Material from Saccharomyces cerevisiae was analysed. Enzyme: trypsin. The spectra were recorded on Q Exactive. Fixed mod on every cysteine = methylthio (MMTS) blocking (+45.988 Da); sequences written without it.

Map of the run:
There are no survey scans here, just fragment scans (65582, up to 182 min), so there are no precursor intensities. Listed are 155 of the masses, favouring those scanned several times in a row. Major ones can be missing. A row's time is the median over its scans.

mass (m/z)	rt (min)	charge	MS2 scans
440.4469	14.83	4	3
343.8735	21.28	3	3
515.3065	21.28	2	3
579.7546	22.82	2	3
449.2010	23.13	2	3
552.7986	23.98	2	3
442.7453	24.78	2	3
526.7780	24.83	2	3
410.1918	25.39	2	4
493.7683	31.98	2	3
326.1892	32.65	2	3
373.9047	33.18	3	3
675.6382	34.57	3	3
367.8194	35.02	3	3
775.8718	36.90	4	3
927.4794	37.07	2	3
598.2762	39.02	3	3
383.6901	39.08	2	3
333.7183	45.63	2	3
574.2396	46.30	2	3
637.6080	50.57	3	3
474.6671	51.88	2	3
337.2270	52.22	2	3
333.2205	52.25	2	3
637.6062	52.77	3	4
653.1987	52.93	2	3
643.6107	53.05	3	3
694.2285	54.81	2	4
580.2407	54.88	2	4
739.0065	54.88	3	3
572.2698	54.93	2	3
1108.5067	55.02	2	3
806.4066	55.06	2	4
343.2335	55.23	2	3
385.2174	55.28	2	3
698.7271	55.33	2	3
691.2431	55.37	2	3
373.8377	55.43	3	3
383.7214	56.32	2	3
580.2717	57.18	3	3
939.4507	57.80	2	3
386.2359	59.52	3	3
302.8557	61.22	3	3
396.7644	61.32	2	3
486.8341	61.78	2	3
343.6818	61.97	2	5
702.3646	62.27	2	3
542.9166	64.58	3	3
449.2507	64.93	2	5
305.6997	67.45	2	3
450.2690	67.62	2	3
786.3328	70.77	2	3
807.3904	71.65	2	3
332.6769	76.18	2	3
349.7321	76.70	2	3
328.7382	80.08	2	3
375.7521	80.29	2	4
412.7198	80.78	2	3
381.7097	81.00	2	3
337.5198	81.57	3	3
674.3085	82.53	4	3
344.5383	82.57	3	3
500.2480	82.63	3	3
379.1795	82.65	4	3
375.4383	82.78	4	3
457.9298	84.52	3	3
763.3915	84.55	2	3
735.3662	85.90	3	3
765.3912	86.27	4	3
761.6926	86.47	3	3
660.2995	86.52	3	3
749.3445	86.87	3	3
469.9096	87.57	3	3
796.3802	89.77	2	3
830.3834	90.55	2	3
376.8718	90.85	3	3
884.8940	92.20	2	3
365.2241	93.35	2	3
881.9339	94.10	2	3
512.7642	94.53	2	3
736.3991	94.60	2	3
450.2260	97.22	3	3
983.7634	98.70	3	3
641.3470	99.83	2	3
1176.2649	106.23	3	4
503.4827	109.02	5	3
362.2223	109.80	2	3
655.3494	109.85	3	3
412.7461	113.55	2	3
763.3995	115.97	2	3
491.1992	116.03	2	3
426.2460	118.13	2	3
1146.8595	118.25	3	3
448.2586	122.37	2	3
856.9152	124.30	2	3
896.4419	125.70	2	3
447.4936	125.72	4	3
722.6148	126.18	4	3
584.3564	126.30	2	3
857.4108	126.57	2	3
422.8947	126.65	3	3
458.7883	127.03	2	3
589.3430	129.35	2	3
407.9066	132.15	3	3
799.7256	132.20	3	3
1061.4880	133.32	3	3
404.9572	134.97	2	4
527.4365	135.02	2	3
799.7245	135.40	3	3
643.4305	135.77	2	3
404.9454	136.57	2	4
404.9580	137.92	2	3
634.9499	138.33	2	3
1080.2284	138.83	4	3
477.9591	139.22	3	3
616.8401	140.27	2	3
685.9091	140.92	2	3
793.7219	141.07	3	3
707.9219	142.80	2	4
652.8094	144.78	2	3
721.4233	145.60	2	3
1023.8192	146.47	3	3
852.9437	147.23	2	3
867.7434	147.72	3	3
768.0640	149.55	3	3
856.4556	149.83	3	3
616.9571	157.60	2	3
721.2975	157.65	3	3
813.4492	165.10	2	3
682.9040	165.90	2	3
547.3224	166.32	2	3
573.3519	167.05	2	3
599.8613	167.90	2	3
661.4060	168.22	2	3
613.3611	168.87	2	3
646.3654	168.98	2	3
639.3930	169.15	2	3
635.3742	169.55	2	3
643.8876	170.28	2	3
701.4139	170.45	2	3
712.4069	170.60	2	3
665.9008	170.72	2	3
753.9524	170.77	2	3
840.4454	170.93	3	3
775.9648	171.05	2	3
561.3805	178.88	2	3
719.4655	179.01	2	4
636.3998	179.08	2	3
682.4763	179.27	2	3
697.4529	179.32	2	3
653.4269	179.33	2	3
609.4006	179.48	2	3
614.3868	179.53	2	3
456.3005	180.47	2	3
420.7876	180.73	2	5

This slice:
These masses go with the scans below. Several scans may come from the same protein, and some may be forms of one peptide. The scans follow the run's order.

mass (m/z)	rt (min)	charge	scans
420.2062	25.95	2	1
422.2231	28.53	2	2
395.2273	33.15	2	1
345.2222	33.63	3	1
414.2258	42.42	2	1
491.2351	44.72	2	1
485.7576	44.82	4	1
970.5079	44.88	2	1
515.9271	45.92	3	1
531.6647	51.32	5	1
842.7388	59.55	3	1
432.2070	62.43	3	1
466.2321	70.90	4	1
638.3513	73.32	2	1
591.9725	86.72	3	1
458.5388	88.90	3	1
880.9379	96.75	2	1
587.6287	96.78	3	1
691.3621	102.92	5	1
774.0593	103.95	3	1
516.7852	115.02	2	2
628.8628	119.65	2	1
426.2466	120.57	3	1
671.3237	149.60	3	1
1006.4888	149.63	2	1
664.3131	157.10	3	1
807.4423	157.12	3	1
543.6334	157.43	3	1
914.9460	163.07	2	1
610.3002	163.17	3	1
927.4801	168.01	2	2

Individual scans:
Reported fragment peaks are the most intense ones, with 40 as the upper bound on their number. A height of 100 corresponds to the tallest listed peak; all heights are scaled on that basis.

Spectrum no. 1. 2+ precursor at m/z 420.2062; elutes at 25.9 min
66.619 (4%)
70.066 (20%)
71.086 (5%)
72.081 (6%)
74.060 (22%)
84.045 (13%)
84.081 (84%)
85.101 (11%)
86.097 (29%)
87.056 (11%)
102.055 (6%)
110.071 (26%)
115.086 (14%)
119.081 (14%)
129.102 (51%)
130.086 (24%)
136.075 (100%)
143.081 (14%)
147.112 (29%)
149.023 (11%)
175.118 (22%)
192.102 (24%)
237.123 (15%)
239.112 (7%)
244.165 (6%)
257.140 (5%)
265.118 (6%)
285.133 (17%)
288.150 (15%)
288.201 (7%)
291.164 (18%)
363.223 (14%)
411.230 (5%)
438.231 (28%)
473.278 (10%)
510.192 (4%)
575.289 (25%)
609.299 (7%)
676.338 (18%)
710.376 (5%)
Putative peptide: YTHFGSK (confidence 99%)
From: 2-methoxy-6-polyprenyl-1,4-benzoquinol methylase, mitochondrial (COQ5, P49017)
Annotated peaks: 74.06 -> imm. T, 84.08 -> imm. K-NH3, 110.07 -> imm. H, 129.10 -> y1-H2O, 130.09 -> y1-NH3, 136.08 -> imm. Y, 147.11 -> y1, 237.12 -> a2, 239.11 -> internal TH, 257.14 -> internal HF-CO, 265.12 -> b2, 285.13 -> internal HF, 288.15 -> y5^2+, 291.16 -> y3, 438.23 -> y4, 575.29 -> y5, 676.34 -> y6

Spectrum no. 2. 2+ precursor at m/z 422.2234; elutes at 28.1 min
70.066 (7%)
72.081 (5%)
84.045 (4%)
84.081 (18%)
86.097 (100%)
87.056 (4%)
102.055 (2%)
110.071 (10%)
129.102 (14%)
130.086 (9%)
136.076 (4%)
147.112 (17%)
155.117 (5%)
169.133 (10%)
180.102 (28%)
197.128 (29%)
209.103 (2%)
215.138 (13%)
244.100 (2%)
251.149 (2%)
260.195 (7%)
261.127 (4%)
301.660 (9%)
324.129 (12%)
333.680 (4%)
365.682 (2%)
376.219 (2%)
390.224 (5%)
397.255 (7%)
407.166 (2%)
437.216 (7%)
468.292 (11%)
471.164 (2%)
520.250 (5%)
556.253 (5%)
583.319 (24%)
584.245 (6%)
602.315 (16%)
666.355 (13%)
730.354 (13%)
Putative peptide: LM(+15.99)DAHLK (confidence 99%)
From: Threonine--tRNA ligase, cytoplasmic (THS1, P04801)
Annotated peaks: 84.08 -> imm. K-NH3, 86.10 -> imm. L/I, 110.07 -> imm. H, 129.10 -> y1-H2O, 130.09 -> y1-NH3, 147.11 -> y1, 197.13 -> b2-CH4SO, 209.10 -> internal AH, 251.15 -> internal HL, 260.20 -> y2, 261.13 -> b2, 324.13 -> internal DAH, 333.68 -> y6-CH4SO^2+, 365.68 -> y6^2+, 390.22 -> precursor-CH4SO^2+, 397.26 -> y3, 437.22 -> internal DAHL, 468.29 -> y4, 471.16 -> internal M(+15.99)DAH, 520.25 -> b5-CH4SO, 556.25 -> a5, 583.32 -> y5, 584.25 -> b5, 666.36 -> y6-CH4SO, 730.35 -> y6

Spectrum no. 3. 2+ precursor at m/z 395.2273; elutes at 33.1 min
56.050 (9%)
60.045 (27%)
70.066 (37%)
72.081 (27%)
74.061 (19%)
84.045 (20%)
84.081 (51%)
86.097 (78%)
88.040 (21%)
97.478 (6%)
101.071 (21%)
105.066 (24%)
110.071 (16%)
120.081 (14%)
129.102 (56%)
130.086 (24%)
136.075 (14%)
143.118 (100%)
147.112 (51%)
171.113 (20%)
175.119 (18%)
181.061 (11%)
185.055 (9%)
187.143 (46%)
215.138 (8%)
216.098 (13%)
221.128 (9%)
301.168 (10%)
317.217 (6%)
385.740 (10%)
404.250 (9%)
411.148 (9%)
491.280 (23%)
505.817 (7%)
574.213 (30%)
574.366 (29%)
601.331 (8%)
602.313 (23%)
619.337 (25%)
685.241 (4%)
Putative peptide: GLQSSGIK (confidence 99%)
From: Lipid droplet hydrolase 1 (LDH1, P38139)
Annotated peaks: 60.05 -> imm. S, 84.05 -> imm. Q-NH3, 84.08 -> imm. K-NH3, 86.10 -> imm. L/I, 101.07 -> imm. Q, 129.10 -> y1-H2O, 130.09 -> y1-NH3, 143.12 -> a2, 147.11 -> y1, 171.11 -> b2, 216.10 -> internal QS, 301.17 -> y6-H2O^2+, 317.22 -> y3, 404.25 -> y4, 491.28 -> y5, 601.33 -> y6-H2O, 602.31 -> y6-NH3, 619.34 -> y6

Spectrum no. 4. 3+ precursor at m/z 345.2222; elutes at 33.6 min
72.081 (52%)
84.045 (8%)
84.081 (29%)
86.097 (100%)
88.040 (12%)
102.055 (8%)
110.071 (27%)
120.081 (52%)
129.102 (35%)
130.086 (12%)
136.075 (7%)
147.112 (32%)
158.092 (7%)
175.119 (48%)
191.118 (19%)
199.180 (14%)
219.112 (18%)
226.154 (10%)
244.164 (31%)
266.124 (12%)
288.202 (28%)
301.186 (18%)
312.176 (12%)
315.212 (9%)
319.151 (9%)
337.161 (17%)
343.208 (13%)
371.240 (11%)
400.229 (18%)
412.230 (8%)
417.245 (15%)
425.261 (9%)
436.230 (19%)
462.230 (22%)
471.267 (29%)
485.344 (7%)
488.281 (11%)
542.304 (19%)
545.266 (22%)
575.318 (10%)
Putative peptide: HQAVLLKPK (confidence 99%)
From: tRNA-splicing endonuclease subunit SEN54 (SEN54, Q02825)
Annotated peaks: 72.08 -> imm. V, 84.05 -> imm. Q-NH3, 84.08 -> imm. K-NH3, 86.10 -> imm. L/I, 110.07 -> imm. H, 129.10 -> y1-H2O, 130.09 -> y1-NH3, 147.11 -> y1, 226.15 -> y2-H2O, 244.16 -> y2, 266.12 -> b2, 319.15 -> b3-H2O, 337.16 -> b3, 436.23 -> b4, 485.34 -> y4

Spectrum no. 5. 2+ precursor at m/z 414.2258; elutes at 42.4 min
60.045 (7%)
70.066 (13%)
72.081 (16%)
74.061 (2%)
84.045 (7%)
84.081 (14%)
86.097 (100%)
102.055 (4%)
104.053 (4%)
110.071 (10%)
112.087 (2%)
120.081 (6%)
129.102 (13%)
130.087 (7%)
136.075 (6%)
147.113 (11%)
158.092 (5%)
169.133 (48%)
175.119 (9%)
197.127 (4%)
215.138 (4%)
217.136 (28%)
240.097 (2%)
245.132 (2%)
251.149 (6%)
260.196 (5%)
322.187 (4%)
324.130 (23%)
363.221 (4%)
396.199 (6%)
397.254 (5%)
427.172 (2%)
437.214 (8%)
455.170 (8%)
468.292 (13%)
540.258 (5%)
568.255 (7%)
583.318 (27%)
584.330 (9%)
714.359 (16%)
Against scan 2, the neutral mass is about 16.00 Da lighter. The peaks in common include scan 2's y1, y2, y3, y4 and y5. Shifted by that mass: scan 2's b2 to 245.13, b5 to 568.26, y6 to 714.36.
Putative peptide: LMDAHLK (confidence 99%)
From: Threonine--tRNA ligase, cytoplasmic (THS1, P04801)
Annotated peaks: 84.08 -> imm. K-NH3, 86.10 -> imm. L/I, 104.05 -> imm. M, 110.07 -> imm. H, 129.10 -> y1-H2O, 130.09 -> y1-NH3, 147.11 -> y1, 217.14 -> a2, 245.13 -> b2, 251.15 -> internal HL, 260.20 -> y2, 322.19 -> internal AHL, 324.13 -> internal DAH, 397.25 -> y3, 437.21 -> internal DAHL, 455.17 -> internal MDAH, 468.29 -> y4, 540.26 -> a5, 568.26 -> b5, 583.32 -> y5, 714.36 -> y6

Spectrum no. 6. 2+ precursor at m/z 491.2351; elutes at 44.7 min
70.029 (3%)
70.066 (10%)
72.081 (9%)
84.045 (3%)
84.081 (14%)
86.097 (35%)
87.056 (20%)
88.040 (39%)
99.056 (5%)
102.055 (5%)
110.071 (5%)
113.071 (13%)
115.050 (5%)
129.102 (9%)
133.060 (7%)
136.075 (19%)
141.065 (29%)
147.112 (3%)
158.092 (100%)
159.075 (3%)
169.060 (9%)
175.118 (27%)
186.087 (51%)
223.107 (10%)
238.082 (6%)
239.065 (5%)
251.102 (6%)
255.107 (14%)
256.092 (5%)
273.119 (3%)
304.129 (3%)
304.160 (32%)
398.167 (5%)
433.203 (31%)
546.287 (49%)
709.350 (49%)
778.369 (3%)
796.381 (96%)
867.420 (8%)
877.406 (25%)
Putative peptide: NASYLEER (confidence 99%)
From: V-type proton ATPase subunit a, vacuolar isoform (VPH1, P32563)
Annotated peaks: 84.05 -> imm. E-H2O, 86.10 -> imm. L/I, 87.06 -> a1, 102.06 -> imm. E, 136.08 -> imm. Y, 141.07 -> internal AS-H2O, 158.09 -> a2, 159.08 -> internal AS, 169.06 -> b2-NH3, 175.12 -> y1, 186.09 -> b2, 223.11 -> internal SY-CO, 251.10 -> internal SY, 255.11 -> b3-H2O, 256.09 -> b3-NH3, 273.12 -> b3, 304.16 -> y2, 433.20 -> y3, 546.29 -> y4, 709.35 -> y5, 778.37 -> y6-H2O, 796.38 -> y6, 867.42 -> y7

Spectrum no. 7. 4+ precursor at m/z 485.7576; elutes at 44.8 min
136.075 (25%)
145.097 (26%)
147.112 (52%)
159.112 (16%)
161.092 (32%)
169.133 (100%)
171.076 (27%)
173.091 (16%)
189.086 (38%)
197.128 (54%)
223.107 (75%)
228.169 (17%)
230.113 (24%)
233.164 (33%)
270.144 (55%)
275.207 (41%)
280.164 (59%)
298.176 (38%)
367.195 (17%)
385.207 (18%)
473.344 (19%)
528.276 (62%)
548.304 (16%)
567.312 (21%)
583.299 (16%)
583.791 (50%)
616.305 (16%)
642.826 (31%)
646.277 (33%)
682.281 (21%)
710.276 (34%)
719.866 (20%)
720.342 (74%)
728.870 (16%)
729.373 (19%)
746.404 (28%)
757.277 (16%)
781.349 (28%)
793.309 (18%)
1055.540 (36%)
Putative peptide: TSVPVTATQGSGHEDVVKK (confidence 90%)
From: Uncharacterized protein YHR097C (YHR097C, P38809)
Annotated peaks: 145.10 -> internal TA-CO, 147.11 -> y1, 161.09 -> a2, 169.13 -> internal VP-CO, 171.08 -> b2-H2O, 173.09 -> internal TA, 189.09 -> b2, 197.13 -> internal VP, 228.17 -> internal VK, 230.11 -> internal TQ, 270.14 -> b3-H2O, 275.21 -> y2, 280.16 -> internal PVT-H2O, 298.18 -> internal PVT, 367.20 -> b4-H2O, 385.21 -> b4, 473.34 -> y4, 528.28 -> y10^2+, 567.31 -> b6-H2O, 583.30 -> y11-H2O^2+, 583.79 -> y11-NH3^2+, 642.83 -> y12^2+, 719.87 -> y14-H2O^2+, 728.87 -> y14^2+, 729.37 -> y14^2+ iso1, 1055.54 -> y10

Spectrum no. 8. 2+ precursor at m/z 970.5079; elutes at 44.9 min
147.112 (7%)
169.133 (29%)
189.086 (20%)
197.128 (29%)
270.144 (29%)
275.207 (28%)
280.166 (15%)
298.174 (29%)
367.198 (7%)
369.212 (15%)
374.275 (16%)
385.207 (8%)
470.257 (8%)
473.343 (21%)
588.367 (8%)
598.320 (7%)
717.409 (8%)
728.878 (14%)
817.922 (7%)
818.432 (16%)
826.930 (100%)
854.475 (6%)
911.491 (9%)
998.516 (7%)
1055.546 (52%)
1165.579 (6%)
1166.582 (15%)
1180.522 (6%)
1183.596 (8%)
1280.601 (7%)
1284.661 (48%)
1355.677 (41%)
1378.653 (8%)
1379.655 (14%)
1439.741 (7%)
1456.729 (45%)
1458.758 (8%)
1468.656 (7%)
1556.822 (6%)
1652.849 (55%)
The same neutral mass as scan 7, at another charge and at about the same time. Shared peaks include that scan's b2, b4, y1, y2, y4, y10 and y14^2+.
Putative peptide: TSVPVTATQGSGHEDVVKK (confidence 99%)
From: Uncharacterized protein YHR097C (YHR097C, P38809)
Annotated peaks: 147.11 -> y1, 169.13 -> internal VP-CO, 189.09 -> b2, 197.13 -> internal VP, 270.14 -> b3-H2O, 275.21 -> y2, 280.17 -> internal PVT-H2O, 298.17 -> internal PVT, 367.20 -> b4-H2O, 369.21 -> internal PVTA, 374.28 -> y3, 385.21 -> b4, 470.26 -> internal PVTAT, 473.34 -> y4, 588.37 -> y5, 598.32 -> internal PVTATQ, 717.41 -> y6, 728.88 -> y14^2+, 817.92 -> y16-H2O^2+, 826.93 -> y16^2+, 854.48 -> y7, 911.49 -> y8, 998.52 -> y9, 1055.55 -> y10, 1165.58 -> y11-H2O, 1166.58 -> y11-NH3, 1183.60 -> y11, 1284.66 -> y12, 1355.68 -> y13, 1456.73 -> y14, 1652.85 -> y16

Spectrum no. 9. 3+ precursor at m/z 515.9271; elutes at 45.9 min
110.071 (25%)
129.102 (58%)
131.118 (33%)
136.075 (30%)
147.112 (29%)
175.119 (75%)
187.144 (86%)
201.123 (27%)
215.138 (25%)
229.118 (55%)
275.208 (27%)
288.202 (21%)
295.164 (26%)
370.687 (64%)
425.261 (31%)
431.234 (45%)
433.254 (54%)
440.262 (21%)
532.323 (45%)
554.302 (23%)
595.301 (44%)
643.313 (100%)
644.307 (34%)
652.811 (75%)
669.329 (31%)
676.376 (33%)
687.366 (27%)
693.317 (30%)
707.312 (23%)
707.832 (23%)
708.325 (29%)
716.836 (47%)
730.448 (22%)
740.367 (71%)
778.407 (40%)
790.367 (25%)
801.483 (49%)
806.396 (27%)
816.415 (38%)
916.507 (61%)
Putative peptide: RYLVSGSNDEHIR (confidence 90%)
From: Protein MAK11 (MAK11, P20484)
Annotated peaks: 110.07 -> imm. H, 136.08 -> imm. Y, 175.12 -> y1, 288.20 -> y2, 425.26 -> y3, 433.25 -> b3, 532.32 -> b4, 554.30 -> y4, 669.33 -> y5, 676.38 -> b6

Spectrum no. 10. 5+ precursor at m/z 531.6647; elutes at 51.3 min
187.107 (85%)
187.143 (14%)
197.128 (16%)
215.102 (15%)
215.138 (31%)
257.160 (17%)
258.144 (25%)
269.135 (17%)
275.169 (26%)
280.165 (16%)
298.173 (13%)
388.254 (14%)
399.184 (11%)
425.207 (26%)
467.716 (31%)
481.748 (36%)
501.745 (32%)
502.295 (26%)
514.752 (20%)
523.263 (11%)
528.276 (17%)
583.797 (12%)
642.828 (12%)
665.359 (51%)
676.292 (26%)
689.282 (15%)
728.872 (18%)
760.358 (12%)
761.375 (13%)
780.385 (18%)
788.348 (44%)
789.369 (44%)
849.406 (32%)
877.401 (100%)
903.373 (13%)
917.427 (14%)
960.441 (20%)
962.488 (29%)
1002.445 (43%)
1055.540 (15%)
Compared with scan 7, this peptide measures about 714.29 Da heavier. The peaks in common include that scan's y10, y10^2+, y12^2+ and y14^2+. Shifted by that mass: scan 7's b2 to 903.37 (b8 here).
Putative peptide: DVDDNRTSVPVTATQGSGHEDVVKK (confidence 90%)
From: Uncharacterized protein YHR097C (YHR097C, P38809)
Annotated peaks: 187.11 -> a2, 215.10 -> b2, 280.17 -> internal PVT-H2O, 298.17 -> internal PVT, 528.28 -> y10^2+, 583.80 -> y11-NH3^2+, 642.83 -> y12^2+, 728.87 -> y14^2+, 903.37 -> b8, 960.44 -> b19-H2O^2+, 1002.45 -> b9, 1055.54 -> y10

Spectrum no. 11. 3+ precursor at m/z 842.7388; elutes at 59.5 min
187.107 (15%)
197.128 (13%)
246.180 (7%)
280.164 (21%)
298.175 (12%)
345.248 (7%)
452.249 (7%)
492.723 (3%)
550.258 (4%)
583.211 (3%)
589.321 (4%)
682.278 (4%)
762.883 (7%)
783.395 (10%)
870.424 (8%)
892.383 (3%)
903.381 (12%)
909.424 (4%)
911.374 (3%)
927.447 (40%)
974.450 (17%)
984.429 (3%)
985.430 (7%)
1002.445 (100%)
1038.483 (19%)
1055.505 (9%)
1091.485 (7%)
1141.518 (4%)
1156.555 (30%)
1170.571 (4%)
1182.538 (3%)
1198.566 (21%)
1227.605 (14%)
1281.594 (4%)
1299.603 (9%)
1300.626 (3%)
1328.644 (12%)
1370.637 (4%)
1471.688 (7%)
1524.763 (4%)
Compared with scan 10, the neutral mass is about 128.09 Da lighter. Shared peaks include that scan's b8 and b9. Moved by the same mass: that scan's y10 to 927.45 (y9 here).
Putative peptide: DVDDNRTSVPVTATQGSGHEDVVK (confidence 99%)
From: Uncharacterized protein YHR097C (YHR097C, P38809)
Annotated peaks: 187.11 -> a2, 197.13 -> internal VP, 246.18 -> y2, 280.16 -> internal PVT-H2O, 298.18 -> internal PVT, 345.25 -> y3, 492.72 -> b9-H2O^2+, 550.26 -> b10^2+, 589.32 -> y5, 762.88 -> y15^2+, 783.40 -> y7, 870.42 -> y8, 903.38 -> b8, 927.45 -> y9, 974.45 -> a9, 984.43 -> b9-H2O, 985.43 -> b9-NH3, 1002.45 -> b9, 1038.48 -> y10-NH3, 1055.51 -> y10, 1091.49 -> b21^2+, 1156.56 -> y11, 1170.57 -> a11, 1198.57 -> b11, 1227.61 -> y12, 1281.59 -> b12-H2O, 1299.60 -> b12, 1328.64 -> y13, 1370.64 -> b13, 1471.69 -> b14, 1524.76 -> y15

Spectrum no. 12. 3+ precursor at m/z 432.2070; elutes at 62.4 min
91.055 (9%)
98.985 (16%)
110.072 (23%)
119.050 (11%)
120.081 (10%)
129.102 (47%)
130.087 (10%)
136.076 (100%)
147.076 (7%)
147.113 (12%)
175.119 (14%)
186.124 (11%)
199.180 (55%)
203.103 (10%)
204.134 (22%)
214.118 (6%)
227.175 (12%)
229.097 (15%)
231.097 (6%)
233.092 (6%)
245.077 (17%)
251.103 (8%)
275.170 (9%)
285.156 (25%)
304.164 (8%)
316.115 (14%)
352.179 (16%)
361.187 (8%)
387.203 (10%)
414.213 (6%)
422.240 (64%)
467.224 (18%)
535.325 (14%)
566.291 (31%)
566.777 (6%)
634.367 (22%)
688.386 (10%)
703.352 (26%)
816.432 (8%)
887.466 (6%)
Putative peptide: YDEALHVYER (confidence 99%)
From: N-terminal acetyltransferase B complex subunit MDM20 (MDM20, Q12387)
Annotated peaks: 110.07 -> imm. H, 136.08 -> imm. Y, 175.12 -> y1, 251.10 -> a2, 304.16 -> y2, 316.12 -> internal DEA, 352.18 -> y5^2+, 467.22 -> y3, 566.29 -> y4, 703.35 -> y5, 816.43 -> y6, 887.47 -> y7

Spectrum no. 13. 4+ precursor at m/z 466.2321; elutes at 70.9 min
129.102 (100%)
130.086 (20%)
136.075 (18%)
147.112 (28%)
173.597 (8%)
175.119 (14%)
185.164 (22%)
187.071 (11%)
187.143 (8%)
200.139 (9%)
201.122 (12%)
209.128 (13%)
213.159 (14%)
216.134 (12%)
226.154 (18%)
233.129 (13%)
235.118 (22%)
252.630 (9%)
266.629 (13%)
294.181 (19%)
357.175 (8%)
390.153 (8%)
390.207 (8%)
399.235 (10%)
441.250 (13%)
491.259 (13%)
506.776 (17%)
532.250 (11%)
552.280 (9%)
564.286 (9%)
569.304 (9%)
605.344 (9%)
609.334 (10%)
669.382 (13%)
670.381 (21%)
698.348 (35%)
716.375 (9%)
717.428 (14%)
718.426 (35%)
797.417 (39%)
Putative peptide: KPHGEADDSKVEQFFK (confidence 99%)
From: Glucose-6-phosphate 1-dehydrogenase (ZWF1, P11412)
Annotated peaks: 129.10 -> y1-H2O, 130.09 -> y1-NH3, 147.11 -> y1, 173.60 -> b3-NH3^2+, 209.13 -> b2-NH3, 226.15 -> b2, 266.63 -> b5-NH3^2+, 294.18 -> y2, 357.18 -> internal VEQ, 390.21 -> y6-H2O^2+, 441.25 -> y3, 506.78 -> y8^2+, 532.25 -> b5-NH3, 552.28 -> y4-NH3, 564.29 -> y9^2+, 569.30 -> y4, 698.35 -> y5, 797.42 -> y6

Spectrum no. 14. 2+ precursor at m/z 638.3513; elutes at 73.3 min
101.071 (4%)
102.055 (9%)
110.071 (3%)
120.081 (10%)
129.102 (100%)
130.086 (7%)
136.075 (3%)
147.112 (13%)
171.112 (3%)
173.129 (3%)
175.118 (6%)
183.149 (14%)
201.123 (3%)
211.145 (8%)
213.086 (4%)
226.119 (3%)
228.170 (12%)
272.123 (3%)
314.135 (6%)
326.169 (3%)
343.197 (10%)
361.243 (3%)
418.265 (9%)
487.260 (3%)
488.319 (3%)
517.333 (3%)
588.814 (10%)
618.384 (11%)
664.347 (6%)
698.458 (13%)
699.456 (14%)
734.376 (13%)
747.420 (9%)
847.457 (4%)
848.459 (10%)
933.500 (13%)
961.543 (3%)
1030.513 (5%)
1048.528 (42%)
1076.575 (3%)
Putative peptide: VKDWETVGTLK (confidence 99%)
From: Protein MAK11 (MAK11, P20484)
Annotated peaks: 102.06 -> imm. E, 129.10 -> y1-H2O, 130.09 -> y1-NH3, 147.11 -> y1, 211.15 -> b2-NH3, 228.17 -> b2, 326.17 -> b3-NH3, 343.20 -> b3, 361.24 -> y3, 418.27 -> y4, 517.33 -> y5, 588.81 -> y10^2+, 618.38 -> y6, 747.42 -> y7, 933.50 -> y8, 1030.51 -> y9-H2O, 1048.53 -> y9

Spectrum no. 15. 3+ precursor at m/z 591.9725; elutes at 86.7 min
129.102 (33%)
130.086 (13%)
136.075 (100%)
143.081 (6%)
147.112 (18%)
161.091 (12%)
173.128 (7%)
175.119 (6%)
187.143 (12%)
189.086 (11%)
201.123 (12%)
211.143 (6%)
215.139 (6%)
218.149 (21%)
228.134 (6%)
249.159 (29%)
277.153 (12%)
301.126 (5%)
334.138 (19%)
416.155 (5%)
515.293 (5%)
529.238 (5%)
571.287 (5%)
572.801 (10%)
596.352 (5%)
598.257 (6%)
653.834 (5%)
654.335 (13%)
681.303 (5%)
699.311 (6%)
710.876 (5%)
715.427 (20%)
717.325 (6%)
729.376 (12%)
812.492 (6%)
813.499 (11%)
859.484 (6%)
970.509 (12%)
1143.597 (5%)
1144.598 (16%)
Putative peptide: HYDISTPTGSPSIGITK (confidence 90%)
From: Glycogen debranching enzyme (GDB1, Q06625)
Annotated peaks: 129.10 -> y1-H2O, 130.09 -> y1-NH3, 136.08 -> imm. Y, 147.11 -> y1, 161.09 -> internal ST-CO, 187.14 -> internal IT-CO, 189.09 -> internal ST, 201.12 -> y4-NH3^2+, 215.14 -> internal IT, 301.13 -> b2, 416.16 -> b3, 529.24 -> b4, 598.26 -> b5-H2O, 699.31 -> b6-H2O, 715.43 -> y7, 717.33 -> b6, 859.48 -> y9

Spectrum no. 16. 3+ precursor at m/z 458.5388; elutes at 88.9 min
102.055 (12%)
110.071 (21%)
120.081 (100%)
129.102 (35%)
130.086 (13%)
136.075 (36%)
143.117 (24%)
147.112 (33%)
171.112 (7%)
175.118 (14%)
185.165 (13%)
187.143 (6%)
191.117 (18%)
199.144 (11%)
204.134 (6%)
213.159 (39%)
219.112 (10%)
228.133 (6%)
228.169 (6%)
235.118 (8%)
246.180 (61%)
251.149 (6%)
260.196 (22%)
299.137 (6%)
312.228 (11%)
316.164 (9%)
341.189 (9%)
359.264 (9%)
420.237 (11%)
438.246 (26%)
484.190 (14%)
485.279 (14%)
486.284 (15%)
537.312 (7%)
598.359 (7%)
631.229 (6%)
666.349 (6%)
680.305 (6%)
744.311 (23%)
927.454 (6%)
Putative peptide: none found

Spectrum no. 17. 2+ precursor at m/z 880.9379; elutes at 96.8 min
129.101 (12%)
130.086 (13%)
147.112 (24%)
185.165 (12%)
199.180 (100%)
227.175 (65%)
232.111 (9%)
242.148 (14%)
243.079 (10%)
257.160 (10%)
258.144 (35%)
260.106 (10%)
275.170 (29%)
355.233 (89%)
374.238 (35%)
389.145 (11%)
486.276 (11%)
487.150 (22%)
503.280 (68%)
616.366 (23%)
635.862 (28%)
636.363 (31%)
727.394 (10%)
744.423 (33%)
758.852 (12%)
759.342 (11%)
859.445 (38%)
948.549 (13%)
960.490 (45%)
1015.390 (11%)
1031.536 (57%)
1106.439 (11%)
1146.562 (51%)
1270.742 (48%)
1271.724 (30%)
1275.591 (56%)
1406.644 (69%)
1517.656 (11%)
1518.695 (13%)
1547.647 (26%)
Putative peptide: LIQMEDATDQIEVQK (confidence 99%)
From: V-type proton ATPase subunit a, vacuolar isoform (VPH1, P32563)
Annotated peaks: 129.10 -> y1-H2O, 130.09 -> y1-NH3, 147.11 -> y1, 199.18 -> a2, 227.18 -> b2, 232.11 -> internal QM-CO, 242.15 -> internal IQ, 257.16 -> y2-H2O, 258.14 -> y2-NH3, 260.11 -> internal QM, 275.17 -> y2, 355.23 -> b3, 374.24 -> y3, 389.15 -> internal QME, 486.28 -> b4, 503.28 -> y4, 616.37 -> y5, 727.39 -> y6-NH3, 744.42 -> y6, 758.85 -> y13-H2O^2+, 759.34 -> y13-NH3^2+, 859.45 -> y7, 960.49 -> y8, 1031.54 -> y9, 1146.56 -> y10, 1275.59 -> y11, 1406.64 -> y12, 1517.66 -> y13-NH3

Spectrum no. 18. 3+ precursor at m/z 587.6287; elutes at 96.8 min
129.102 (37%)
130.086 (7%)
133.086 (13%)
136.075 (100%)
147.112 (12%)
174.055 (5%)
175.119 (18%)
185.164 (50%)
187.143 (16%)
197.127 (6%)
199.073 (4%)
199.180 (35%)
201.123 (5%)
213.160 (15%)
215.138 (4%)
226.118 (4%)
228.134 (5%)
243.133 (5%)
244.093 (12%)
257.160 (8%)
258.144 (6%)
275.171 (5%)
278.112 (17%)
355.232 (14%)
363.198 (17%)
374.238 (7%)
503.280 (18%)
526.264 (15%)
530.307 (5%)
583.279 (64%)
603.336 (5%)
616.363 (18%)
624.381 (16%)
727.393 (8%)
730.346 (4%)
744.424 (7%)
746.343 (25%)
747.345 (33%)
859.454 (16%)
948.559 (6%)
Same neutral mass as scan 17, in a different charge state and at about the same time. Shared peaks include that scan's b3, y1, y2, y3, y4, y5, y6 and y7.
Putative peptide: LIQMEDATDQIEVQK (confidence 99%)
From: V-type proton ATPase subunit a, vacuolar isoform (VPH1, P32563)
Annotated peaks: 129.10 -> y1-H2O, 130.09 -> y1-NH3, 147.11 -> y1, 199.18 -> a2, 257.16 -> y2-H2O, 258.14 -> y2-NH3, 275.17 -> y2, 355.23 -> b3, 374.24 -> y3, 503.28 -> y4, 616.36 -> y5, 727.39 -> y6-NH3, 730.35 -> b6, 744.42 -> y6, 859.45 -> y7

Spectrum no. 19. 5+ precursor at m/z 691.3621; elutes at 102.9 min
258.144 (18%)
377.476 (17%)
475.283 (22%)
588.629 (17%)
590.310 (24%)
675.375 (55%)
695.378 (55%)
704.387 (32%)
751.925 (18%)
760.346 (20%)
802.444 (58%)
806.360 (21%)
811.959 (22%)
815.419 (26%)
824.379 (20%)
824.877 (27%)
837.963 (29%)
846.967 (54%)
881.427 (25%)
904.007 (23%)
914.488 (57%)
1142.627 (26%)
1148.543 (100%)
Putative peptide: RKELGTLLSHQGSITALQFSHPASSSEDAAVSK (confidence 60%)
From: Protein MAK11 (MAK11, P20484), if the peptide is right
Annotated peaks: 258.14 -> internal KE, 475.28 -> y5, 590.31 -> y6, 695.38 -> b13-H2O^2+, 704.39 -> b13^2+, 751.93 -> b14-H2O^2+, 760.35 -> y15^2+, 802.44 -> b15-H2O^2+, 824.38 -> y16^2+, 824.88 -> y16^2+ iso1, 837.96 -> b16-H2O^2+, 846.97 -> b16^2+, 1148.54 -> y12

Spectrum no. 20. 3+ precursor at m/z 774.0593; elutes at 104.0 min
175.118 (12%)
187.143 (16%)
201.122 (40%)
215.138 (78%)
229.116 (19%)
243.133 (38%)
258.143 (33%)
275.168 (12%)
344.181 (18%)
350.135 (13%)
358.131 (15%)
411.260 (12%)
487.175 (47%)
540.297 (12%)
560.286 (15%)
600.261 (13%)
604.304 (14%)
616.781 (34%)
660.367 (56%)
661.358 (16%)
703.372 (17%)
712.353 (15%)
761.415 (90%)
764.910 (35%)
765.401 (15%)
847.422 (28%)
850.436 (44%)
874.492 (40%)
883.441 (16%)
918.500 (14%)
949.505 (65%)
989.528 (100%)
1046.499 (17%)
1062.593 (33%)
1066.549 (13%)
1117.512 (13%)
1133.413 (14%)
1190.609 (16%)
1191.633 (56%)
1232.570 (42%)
Putative peptide: NKLHDAGFYADVDLTGNTLQK (confidence 90%)
From: Threonine--tRNA ligase, cytoplasmic (THS1, P04801)
Annotated peaks: 258.14 -> y2-NH3, 275.17 -> y2, 350.14 -> internal YAD, 616.78 -> b11^2+, 660.37 -> y6, 761.42 -> y7, 874.49 -> y8, 883.44 -> b8, 989.53 -> y9, 1046.50 -> b9, 1232.57 -> b11

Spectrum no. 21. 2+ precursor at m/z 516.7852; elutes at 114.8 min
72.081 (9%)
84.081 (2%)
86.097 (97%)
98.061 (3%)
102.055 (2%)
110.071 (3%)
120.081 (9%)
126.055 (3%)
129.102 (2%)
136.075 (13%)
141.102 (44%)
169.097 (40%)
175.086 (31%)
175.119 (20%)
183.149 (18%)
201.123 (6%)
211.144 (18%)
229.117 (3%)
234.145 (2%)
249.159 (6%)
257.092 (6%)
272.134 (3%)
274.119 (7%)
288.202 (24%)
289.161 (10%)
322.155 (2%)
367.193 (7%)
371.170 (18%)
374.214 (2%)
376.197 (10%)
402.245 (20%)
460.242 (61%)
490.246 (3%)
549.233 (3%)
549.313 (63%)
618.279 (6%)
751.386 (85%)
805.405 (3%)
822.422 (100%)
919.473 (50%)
Putative peptide: TLEMRLNR (confidence 25%)
From: Protein FAF1 (FAF1, P40546), if the peptide is right
Annotated peaks: 86.10 -> imm. L/I, 102.06 -> imm. E, 175.12 -> y1, 272.13 -> y2-NH3, 289.16 -> y2, 402.25 -> y3

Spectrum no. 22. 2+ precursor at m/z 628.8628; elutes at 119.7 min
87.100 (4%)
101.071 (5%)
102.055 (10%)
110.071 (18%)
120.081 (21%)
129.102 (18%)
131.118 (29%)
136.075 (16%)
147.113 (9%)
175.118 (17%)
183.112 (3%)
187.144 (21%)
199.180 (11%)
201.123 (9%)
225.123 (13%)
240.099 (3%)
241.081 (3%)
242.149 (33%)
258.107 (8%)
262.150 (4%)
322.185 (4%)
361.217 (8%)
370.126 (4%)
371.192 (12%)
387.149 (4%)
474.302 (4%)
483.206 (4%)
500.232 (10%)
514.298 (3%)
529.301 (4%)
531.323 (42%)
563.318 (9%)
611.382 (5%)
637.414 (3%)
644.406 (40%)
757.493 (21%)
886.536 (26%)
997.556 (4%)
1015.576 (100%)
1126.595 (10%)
Putative peptide: IQEEILGLVSR (confidence 99%)
From: N-terminal acetyltransferase B complex subunit MDM20 (MDM20, Q12387)
Annotated peaks: 101.07 -> imm. Q, 102.06 -> imm. E, 175.12 -> y1, 225.12 -> b2-NH3, 240.10 -> internal QE-H2O, 242.15 -> b2, 258.11 -> internal QE, 262.15 -> y2, 361.22 -> y3, 371.19 -> b3, 387.15 -> internal QEE, 474.30 -> y4, 483.21 -> b4-NH3, 500.23 -> b4, 514.30 -> y5-NH3, 531.32 -> y5, 563.32 -> y10-H2O^2+, 644.41 -> y6, 757.49 -> y7, 886.54 -> y8, 997.56 -> y9-H2O, 1015.58 -> y9

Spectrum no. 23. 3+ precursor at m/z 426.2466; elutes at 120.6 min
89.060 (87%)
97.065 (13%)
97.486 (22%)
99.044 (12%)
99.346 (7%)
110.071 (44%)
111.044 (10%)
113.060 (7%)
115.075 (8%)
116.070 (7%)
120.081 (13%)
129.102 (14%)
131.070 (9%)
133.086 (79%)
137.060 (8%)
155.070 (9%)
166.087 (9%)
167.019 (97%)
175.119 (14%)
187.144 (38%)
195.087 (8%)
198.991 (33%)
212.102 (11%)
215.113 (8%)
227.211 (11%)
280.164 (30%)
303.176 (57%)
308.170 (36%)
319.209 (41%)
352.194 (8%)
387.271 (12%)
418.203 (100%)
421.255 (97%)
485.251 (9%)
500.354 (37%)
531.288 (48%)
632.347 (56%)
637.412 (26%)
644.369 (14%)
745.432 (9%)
Putative peptide: HGLIPNLLDAGR picked at isotope +1 (confidence 99%)
From: Glycogen debranching enzyme (GDB1, Q06625)
Annotated peaks: 110.07 -> imm. H, 175.12 -> y1, 195.09 -> b2, 212.10 -> internal PN, 215.11 -> y2-NH3, 303.18 -> y3, 308.17 -> b3, 418.20 -> y4, 421.26 -> b4, 531.29 -> y5, 632.35 -> b6, 644.37 -> y6, 745.43 -> b7

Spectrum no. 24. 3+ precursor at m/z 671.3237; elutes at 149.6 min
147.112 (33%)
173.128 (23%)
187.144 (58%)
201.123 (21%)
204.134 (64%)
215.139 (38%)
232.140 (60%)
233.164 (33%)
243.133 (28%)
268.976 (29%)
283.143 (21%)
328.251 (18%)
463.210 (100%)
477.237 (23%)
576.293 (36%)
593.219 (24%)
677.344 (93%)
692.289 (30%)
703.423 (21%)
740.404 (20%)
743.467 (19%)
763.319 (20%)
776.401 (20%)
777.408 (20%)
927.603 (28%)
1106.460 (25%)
Putative peptide: FYTNEFGTYLVTIGSDGK (confidence 90%)
From: Protein MAK11 (MAK11, P20484)
Annotated peaks: 147.11 -> y1, 173.13 -> internal VT-CO, 187.14 -> internal TI-CO, 201.12 -> internal VT, 204.13 -> y2, 215.14 -> internal TI, 283.14 -> a2, 463.21 -> y5, 576.29 -> y6, 677.34 -> y7, 776.40 -> y8, 1106.46 -> b9-NH3

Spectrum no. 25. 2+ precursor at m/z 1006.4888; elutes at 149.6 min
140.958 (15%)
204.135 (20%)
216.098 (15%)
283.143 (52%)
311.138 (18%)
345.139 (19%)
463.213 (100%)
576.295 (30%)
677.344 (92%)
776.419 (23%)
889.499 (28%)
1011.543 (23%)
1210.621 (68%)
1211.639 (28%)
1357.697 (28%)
Same neutral mass as scan 24, in a different charge state and at about the same time. Recurring here: scan 24's y2, y5, y6, y7 and y8.
Putative peptide: FYTNEFGTYLVTIGSDGK (confidence 99%)
From: Protein MAK11 (MAK11, P20484)
Annotated peaks: 204.14 -> y2, 216.10 -> internal TN, 283.14 -> a2, 311.14 -> b2, 345.14 -> internal TNE, 463.21 -> y5, 576.30 -> y6, 677.34 -> y7, 776.42 -> y8, 889.50 -> y9, 1210.62 -> y12, 1357.70 -> y13

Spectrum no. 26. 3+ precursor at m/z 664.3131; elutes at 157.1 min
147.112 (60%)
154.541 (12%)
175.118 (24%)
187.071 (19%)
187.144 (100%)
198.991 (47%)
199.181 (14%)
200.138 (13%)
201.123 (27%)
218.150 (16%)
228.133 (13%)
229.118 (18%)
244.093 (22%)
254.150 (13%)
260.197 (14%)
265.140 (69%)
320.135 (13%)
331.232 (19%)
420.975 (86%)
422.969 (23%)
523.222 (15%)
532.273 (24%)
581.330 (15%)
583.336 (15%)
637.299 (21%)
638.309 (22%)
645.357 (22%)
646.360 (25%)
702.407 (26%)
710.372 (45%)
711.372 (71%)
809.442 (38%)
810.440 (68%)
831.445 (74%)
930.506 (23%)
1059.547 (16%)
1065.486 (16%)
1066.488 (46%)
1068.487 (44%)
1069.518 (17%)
Putative peptide: DAGVEEEMAEVEEEIAIK (confidence 99%)
From: Divalent cation/proton antiporter GDT1 (GDT1, P38301)
Annotated peaks: 147.11 -> y1, 187.07 -> b2, 228.13 -> internal AGV, 244.09 -> b3, 260.20 -> y2, 331.23 -> y3, 702.41 -> y6, 831.45 -> y7, 930.51 -> y8, 1059.55 -> y9

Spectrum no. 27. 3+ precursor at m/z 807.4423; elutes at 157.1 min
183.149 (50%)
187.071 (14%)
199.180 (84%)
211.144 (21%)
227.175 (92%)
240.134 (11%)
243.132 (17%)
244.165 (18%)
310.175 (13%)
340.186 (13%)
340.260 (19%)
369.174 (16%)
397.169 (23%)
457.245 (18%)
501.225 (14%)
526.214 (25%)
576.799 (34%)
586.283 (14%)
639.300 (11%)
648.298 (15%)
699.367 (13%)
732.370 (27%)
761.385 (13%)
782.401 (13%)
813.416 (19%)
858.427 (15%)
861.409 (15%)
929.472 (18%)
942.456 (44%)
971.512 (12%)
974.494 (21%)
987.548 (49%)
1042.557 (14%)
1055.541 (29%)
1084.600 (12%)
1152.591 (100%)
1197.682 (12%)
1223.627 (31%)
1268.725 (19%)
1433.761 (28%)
Putative peptide: IIIFGAEKDPIAPIENLEFYK (confidence 99%)
From: Lipid droplet hydrolase 1 (LDH1, P38139)
Annotated peaks: 183.15 -> internal PI-CO, 199.18 -> a2, 211.14 -> internal PI, 227.18 -> b2, 243.13 -> internal IE, 310.18 -> y2, 340.19 -> internal PIE, 340.26 -> b3, 457.25 -> y3, 576.80 -> y9^2+, 586.28 -> y4, 699.37 -> y5, 813.42 -> y6, 942.46 -> y7, 987.55 -> b9, 1055.54 -> y8, 1084.60 -> b10, 1152.59 -> y9, 1197.68 -> b11, 1223.63 -> y10, 1268.73 -> b12, 1433.76 -> y12

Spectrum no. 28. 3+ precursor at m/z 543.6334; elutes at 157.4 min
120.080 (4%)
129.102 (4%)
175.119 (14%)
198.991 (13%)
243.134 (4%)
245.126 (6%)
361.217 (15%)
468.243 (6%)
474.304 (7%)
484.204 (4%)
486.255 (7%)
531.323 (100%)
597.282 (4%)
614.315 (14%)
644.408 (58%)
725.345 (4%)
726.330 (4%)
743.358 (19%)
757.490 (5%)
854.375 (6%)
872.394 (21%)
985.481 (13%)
Against scan 22, this peptide measures about 372.17 Da heavier. Recurring here: that scan's y1, y3, y4, y5, y6 and y7. Moved by the same mass: scan 22's b2 to 614.32 (b5 here), b3 to 743.36 (b6 here), b4 to 872.39 (b7 here).
Putative peptide: (+42.01)-SDKIQEEILGLVSR (confidence 99%)
From: N-terminal acetyltransferase B complex subunit MDM20 (MDM20, Q12387)
Annotated peaks: 175.12 -> y1, 243.13 -> internal EI, 245.13 -> y2-NH3, 361.22 -> y3, 468.24 -> b4-H2O, 474.30 -> y4, 486.26 -> b4, 531.32 -> y5, 597.28 -> b5-NH3, 614.32 -> b5, 644.41 -> y6, 725.35 -> b6-H2O, 726.33 -> b6-NH3, 743.36 -> b6, 757.49 -> y7, 872.39 -> b7, 985.48 -> b8

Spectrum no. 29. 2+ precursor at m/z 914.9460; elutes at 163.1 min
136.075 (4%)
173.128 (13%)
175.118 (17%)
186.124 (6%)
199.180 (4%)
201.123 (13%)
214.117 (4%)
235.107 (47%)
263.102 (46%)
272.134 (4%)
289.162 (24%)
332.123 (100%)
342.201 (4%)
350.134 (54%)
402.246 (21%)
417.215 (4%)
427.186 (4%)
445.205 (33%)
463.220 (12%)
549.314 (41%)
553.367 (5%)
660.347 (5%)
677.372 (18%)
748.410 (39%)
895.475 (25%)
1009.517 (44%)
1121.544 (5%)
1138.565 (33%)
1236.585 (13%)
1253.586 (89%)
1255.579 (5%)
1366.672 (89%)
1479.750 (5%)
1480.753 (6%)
Putative peptide: DFSILDENFAQFLNR (confidence 99%)
From: N-terminal acetyltransferase B complex subunit MDM20 (MDM20, Q12387)
Annotated peaks: 173.13 -> internal SI-CO, 175.12 -> y1, 201.12 -> internal SI, 235.11 -> a2, 263.10 -> b2, 272.13 -> y2-NH3, 289.16 -> y2, 332.12 -> b3-H2O, 342.20 -> internal ILD, 350.13 -> b3, 402.25 -> y3, 445.21 -> b4-H2O, 463.22 -> b4, 549.31 -> y4, 660.35 -> y5-NH3, 677.37 -> y5, 748.41 -> y6, 895.48 -> y7, 1009.52 -> y8, 1121.54 -> y9-NH3, 1138.57 -> y9, 1253.59 -> y10, 1366.67 -> y11, 1479.75 -> y12, 1480.75 -> y12 iso1

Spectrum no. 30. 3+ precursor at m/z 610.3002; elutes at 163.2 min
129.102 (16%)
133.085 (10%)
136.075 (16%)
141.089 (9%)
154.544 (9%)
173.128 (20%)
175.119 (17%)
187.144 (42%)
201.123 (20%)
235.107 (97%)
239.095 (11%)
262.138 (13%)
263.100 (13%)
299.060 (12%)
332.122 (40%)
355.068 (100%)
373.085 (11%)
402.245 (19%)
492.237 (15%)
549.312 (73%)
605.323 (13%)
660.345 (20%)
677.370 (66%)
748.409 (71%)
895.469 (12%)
Same neutral mass as scan 29, at another charge and at about the same time. Recurring here: that scan's b2, y1, y3, y4, y5, y6 and y7.
Putative peptide: DFSILDENFAQFLNR (confidence 99%)
From: N-terminal acetyltransferase B complex subunit MDM20 (MDM20, Q12387)
Annotated peaks: 173.13 -> internal SI-CO, 175.12 -> y1, 201.12 -> internal SI, 235.11 -> a2, 263.10 -> b2, 332.12 -> b3-H2O, 402.25 -> y3, 549.31 -> y4, 660.35 -> y5-NH3, 677.37 -> y5, 748.41 -> y6, 895.47 -> y7

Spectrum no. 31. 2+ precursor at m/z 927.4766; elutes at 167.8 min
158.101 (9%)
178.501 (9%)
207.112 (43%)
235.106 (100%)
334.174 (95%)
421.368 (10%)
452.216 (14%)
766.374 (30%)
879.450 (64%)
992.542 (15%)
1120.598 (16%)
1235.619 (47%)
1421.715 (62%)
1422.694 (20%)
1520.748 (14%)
Putative peptide: SFVVWDQIINSISSMK (confidence 99%)
From: Aminopeptidase 2, mitochondrial (APE2, P32454)
Annotated peaks: 207.11 -> a2, 235.11 -> b2, 334.17 -> b3, 452.22 -> y4, 766.37 -> y7, 879.45 -> y8, 992.54 -> y9, 1120.60 -> y10, 1235.62 -> y11, 1421.72 -> y12, 1520.75 -> y13

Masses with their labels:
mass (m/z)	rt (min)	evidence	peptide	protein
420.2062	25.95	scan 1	YTHFGSK	COQ5
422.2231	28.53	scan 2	LM(+15.99)DAHLK	THS1
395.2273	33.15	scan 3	GLQSSGIK	LDH1
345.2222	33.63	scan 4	HQAVLLKPK	SEN54
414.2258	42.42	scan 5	LMDAHLK	THS1
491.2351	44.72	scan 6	NASYLEER	VPH1
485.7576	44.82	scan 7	TSVPVTATQGSGHEDVVKK	YHR097C
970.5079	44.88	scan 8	TSVPVTATQGSGHEDVVKK	YHR097C
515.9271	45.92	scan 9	RYLVSGSNDEHIR	MAK11
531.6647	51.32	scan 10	DVDDNRTSVPVTATQGSGHEDVVKK	YHR097C
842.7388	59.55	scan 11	DVDDNRTSVPVTATQGSGHEDVVK	YHR097C
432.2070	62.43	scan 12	YDEALHVYER	MDM20
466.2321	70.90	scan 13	KPHGEADDSKVEQFFK	ZWF1
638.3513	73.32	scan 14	VKDWETVGTLK	MAK11
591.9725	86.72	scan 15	HYDISTPTGSPSIGITK	GDB1
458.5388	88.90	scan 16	no label	-
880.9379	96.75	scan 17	LIQMEDATDQIEVQK	VPH1
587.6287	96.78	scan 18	LIQMEDATDQIEVQK	VPH1
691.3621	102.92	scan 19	RKELGTLLSHQGSITALQFSHPASSSEDAAVSK (uncertain)	MAK11, if the peptide is right
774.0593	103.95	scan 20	NKLHDAGFYADVDLTGNTLQK	THS1
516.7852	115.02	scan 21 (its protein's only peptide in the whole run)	TLEMRLNR (only a guess)	FAF1, if the peptide is right (rests on one peptide)
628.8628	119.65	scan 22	IQEEILGLVSR	MDM20
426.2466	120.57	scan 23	HGLIPNLLDAGR picked at isotope +1	GDB1
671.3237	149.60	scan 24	FYTNEFGTYLVTIGSDGK	MAK11
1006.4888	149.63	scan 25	FYTNEFGTYLVTIGSDGK	MAK11
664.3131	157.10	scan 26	DAGVEEEMAEVEEEIAIK	GDT1
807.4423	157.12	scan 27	IIIFGAEKDPIAPIENLEFYK	LDH1
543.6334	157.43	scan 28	(+42.01)-SDKIQEEILGLVSR	MDM20
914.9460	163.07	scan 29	DFSILDENFAQFLNR	MDM20
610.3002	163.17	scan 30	DFSILDENFAQFLNR	MDM20
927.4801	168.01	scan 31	SFVVWDQIINSISSMK	APE2

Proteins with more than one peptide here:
- Scans 2, 5 and 20: 2 peptides of Threonine--tRNA ligase, cytoplasmic (THS1, P04801). These scans cover residues 314-320 and 648-668 of its 734 residues.
- Scans 3 and 27: 2 peptides of Lipid droplet hydrolase 1 (LDH1, P38139). These scans cover residues 246-253 and 312-332 of its 375 residues.
- Scans 6, 17 and 18: 2 peptides of V-type proton ATPase subunit a, vacuolar isoform (VPH1, P32563). These scans cover residues 113-135 of its 840 residues.
- Scans 7, 8, 10 and 11: 3 peptides of Uncharacterized protein YHR097C (YHR097C, P38809). These scans cover residues 322-346 of its 366 residues.
- Scans 9, 14, 24 and 25: 3 peptides of Protein MAK11 (MAK11, P20484). These scans cover residues 63-75, 136-146 and 308-325 of its 414 residues. Scan 19 may belong here too.
- Scans 12, 22, 28, 29 and 30: 4 peptides of N-terminal acetyltransferase B complex subunit MDM20 (MDM20, Q12387). These scans cover residues 2-15, 91-100 and 590-604 of its 796 residues.
- Scans 15 and 23: 2 peptides of Glycogen debranching enzyme (GDB1, Q06625). These scans cover residues 719-735 and 1117-1128 of its 1536 residues.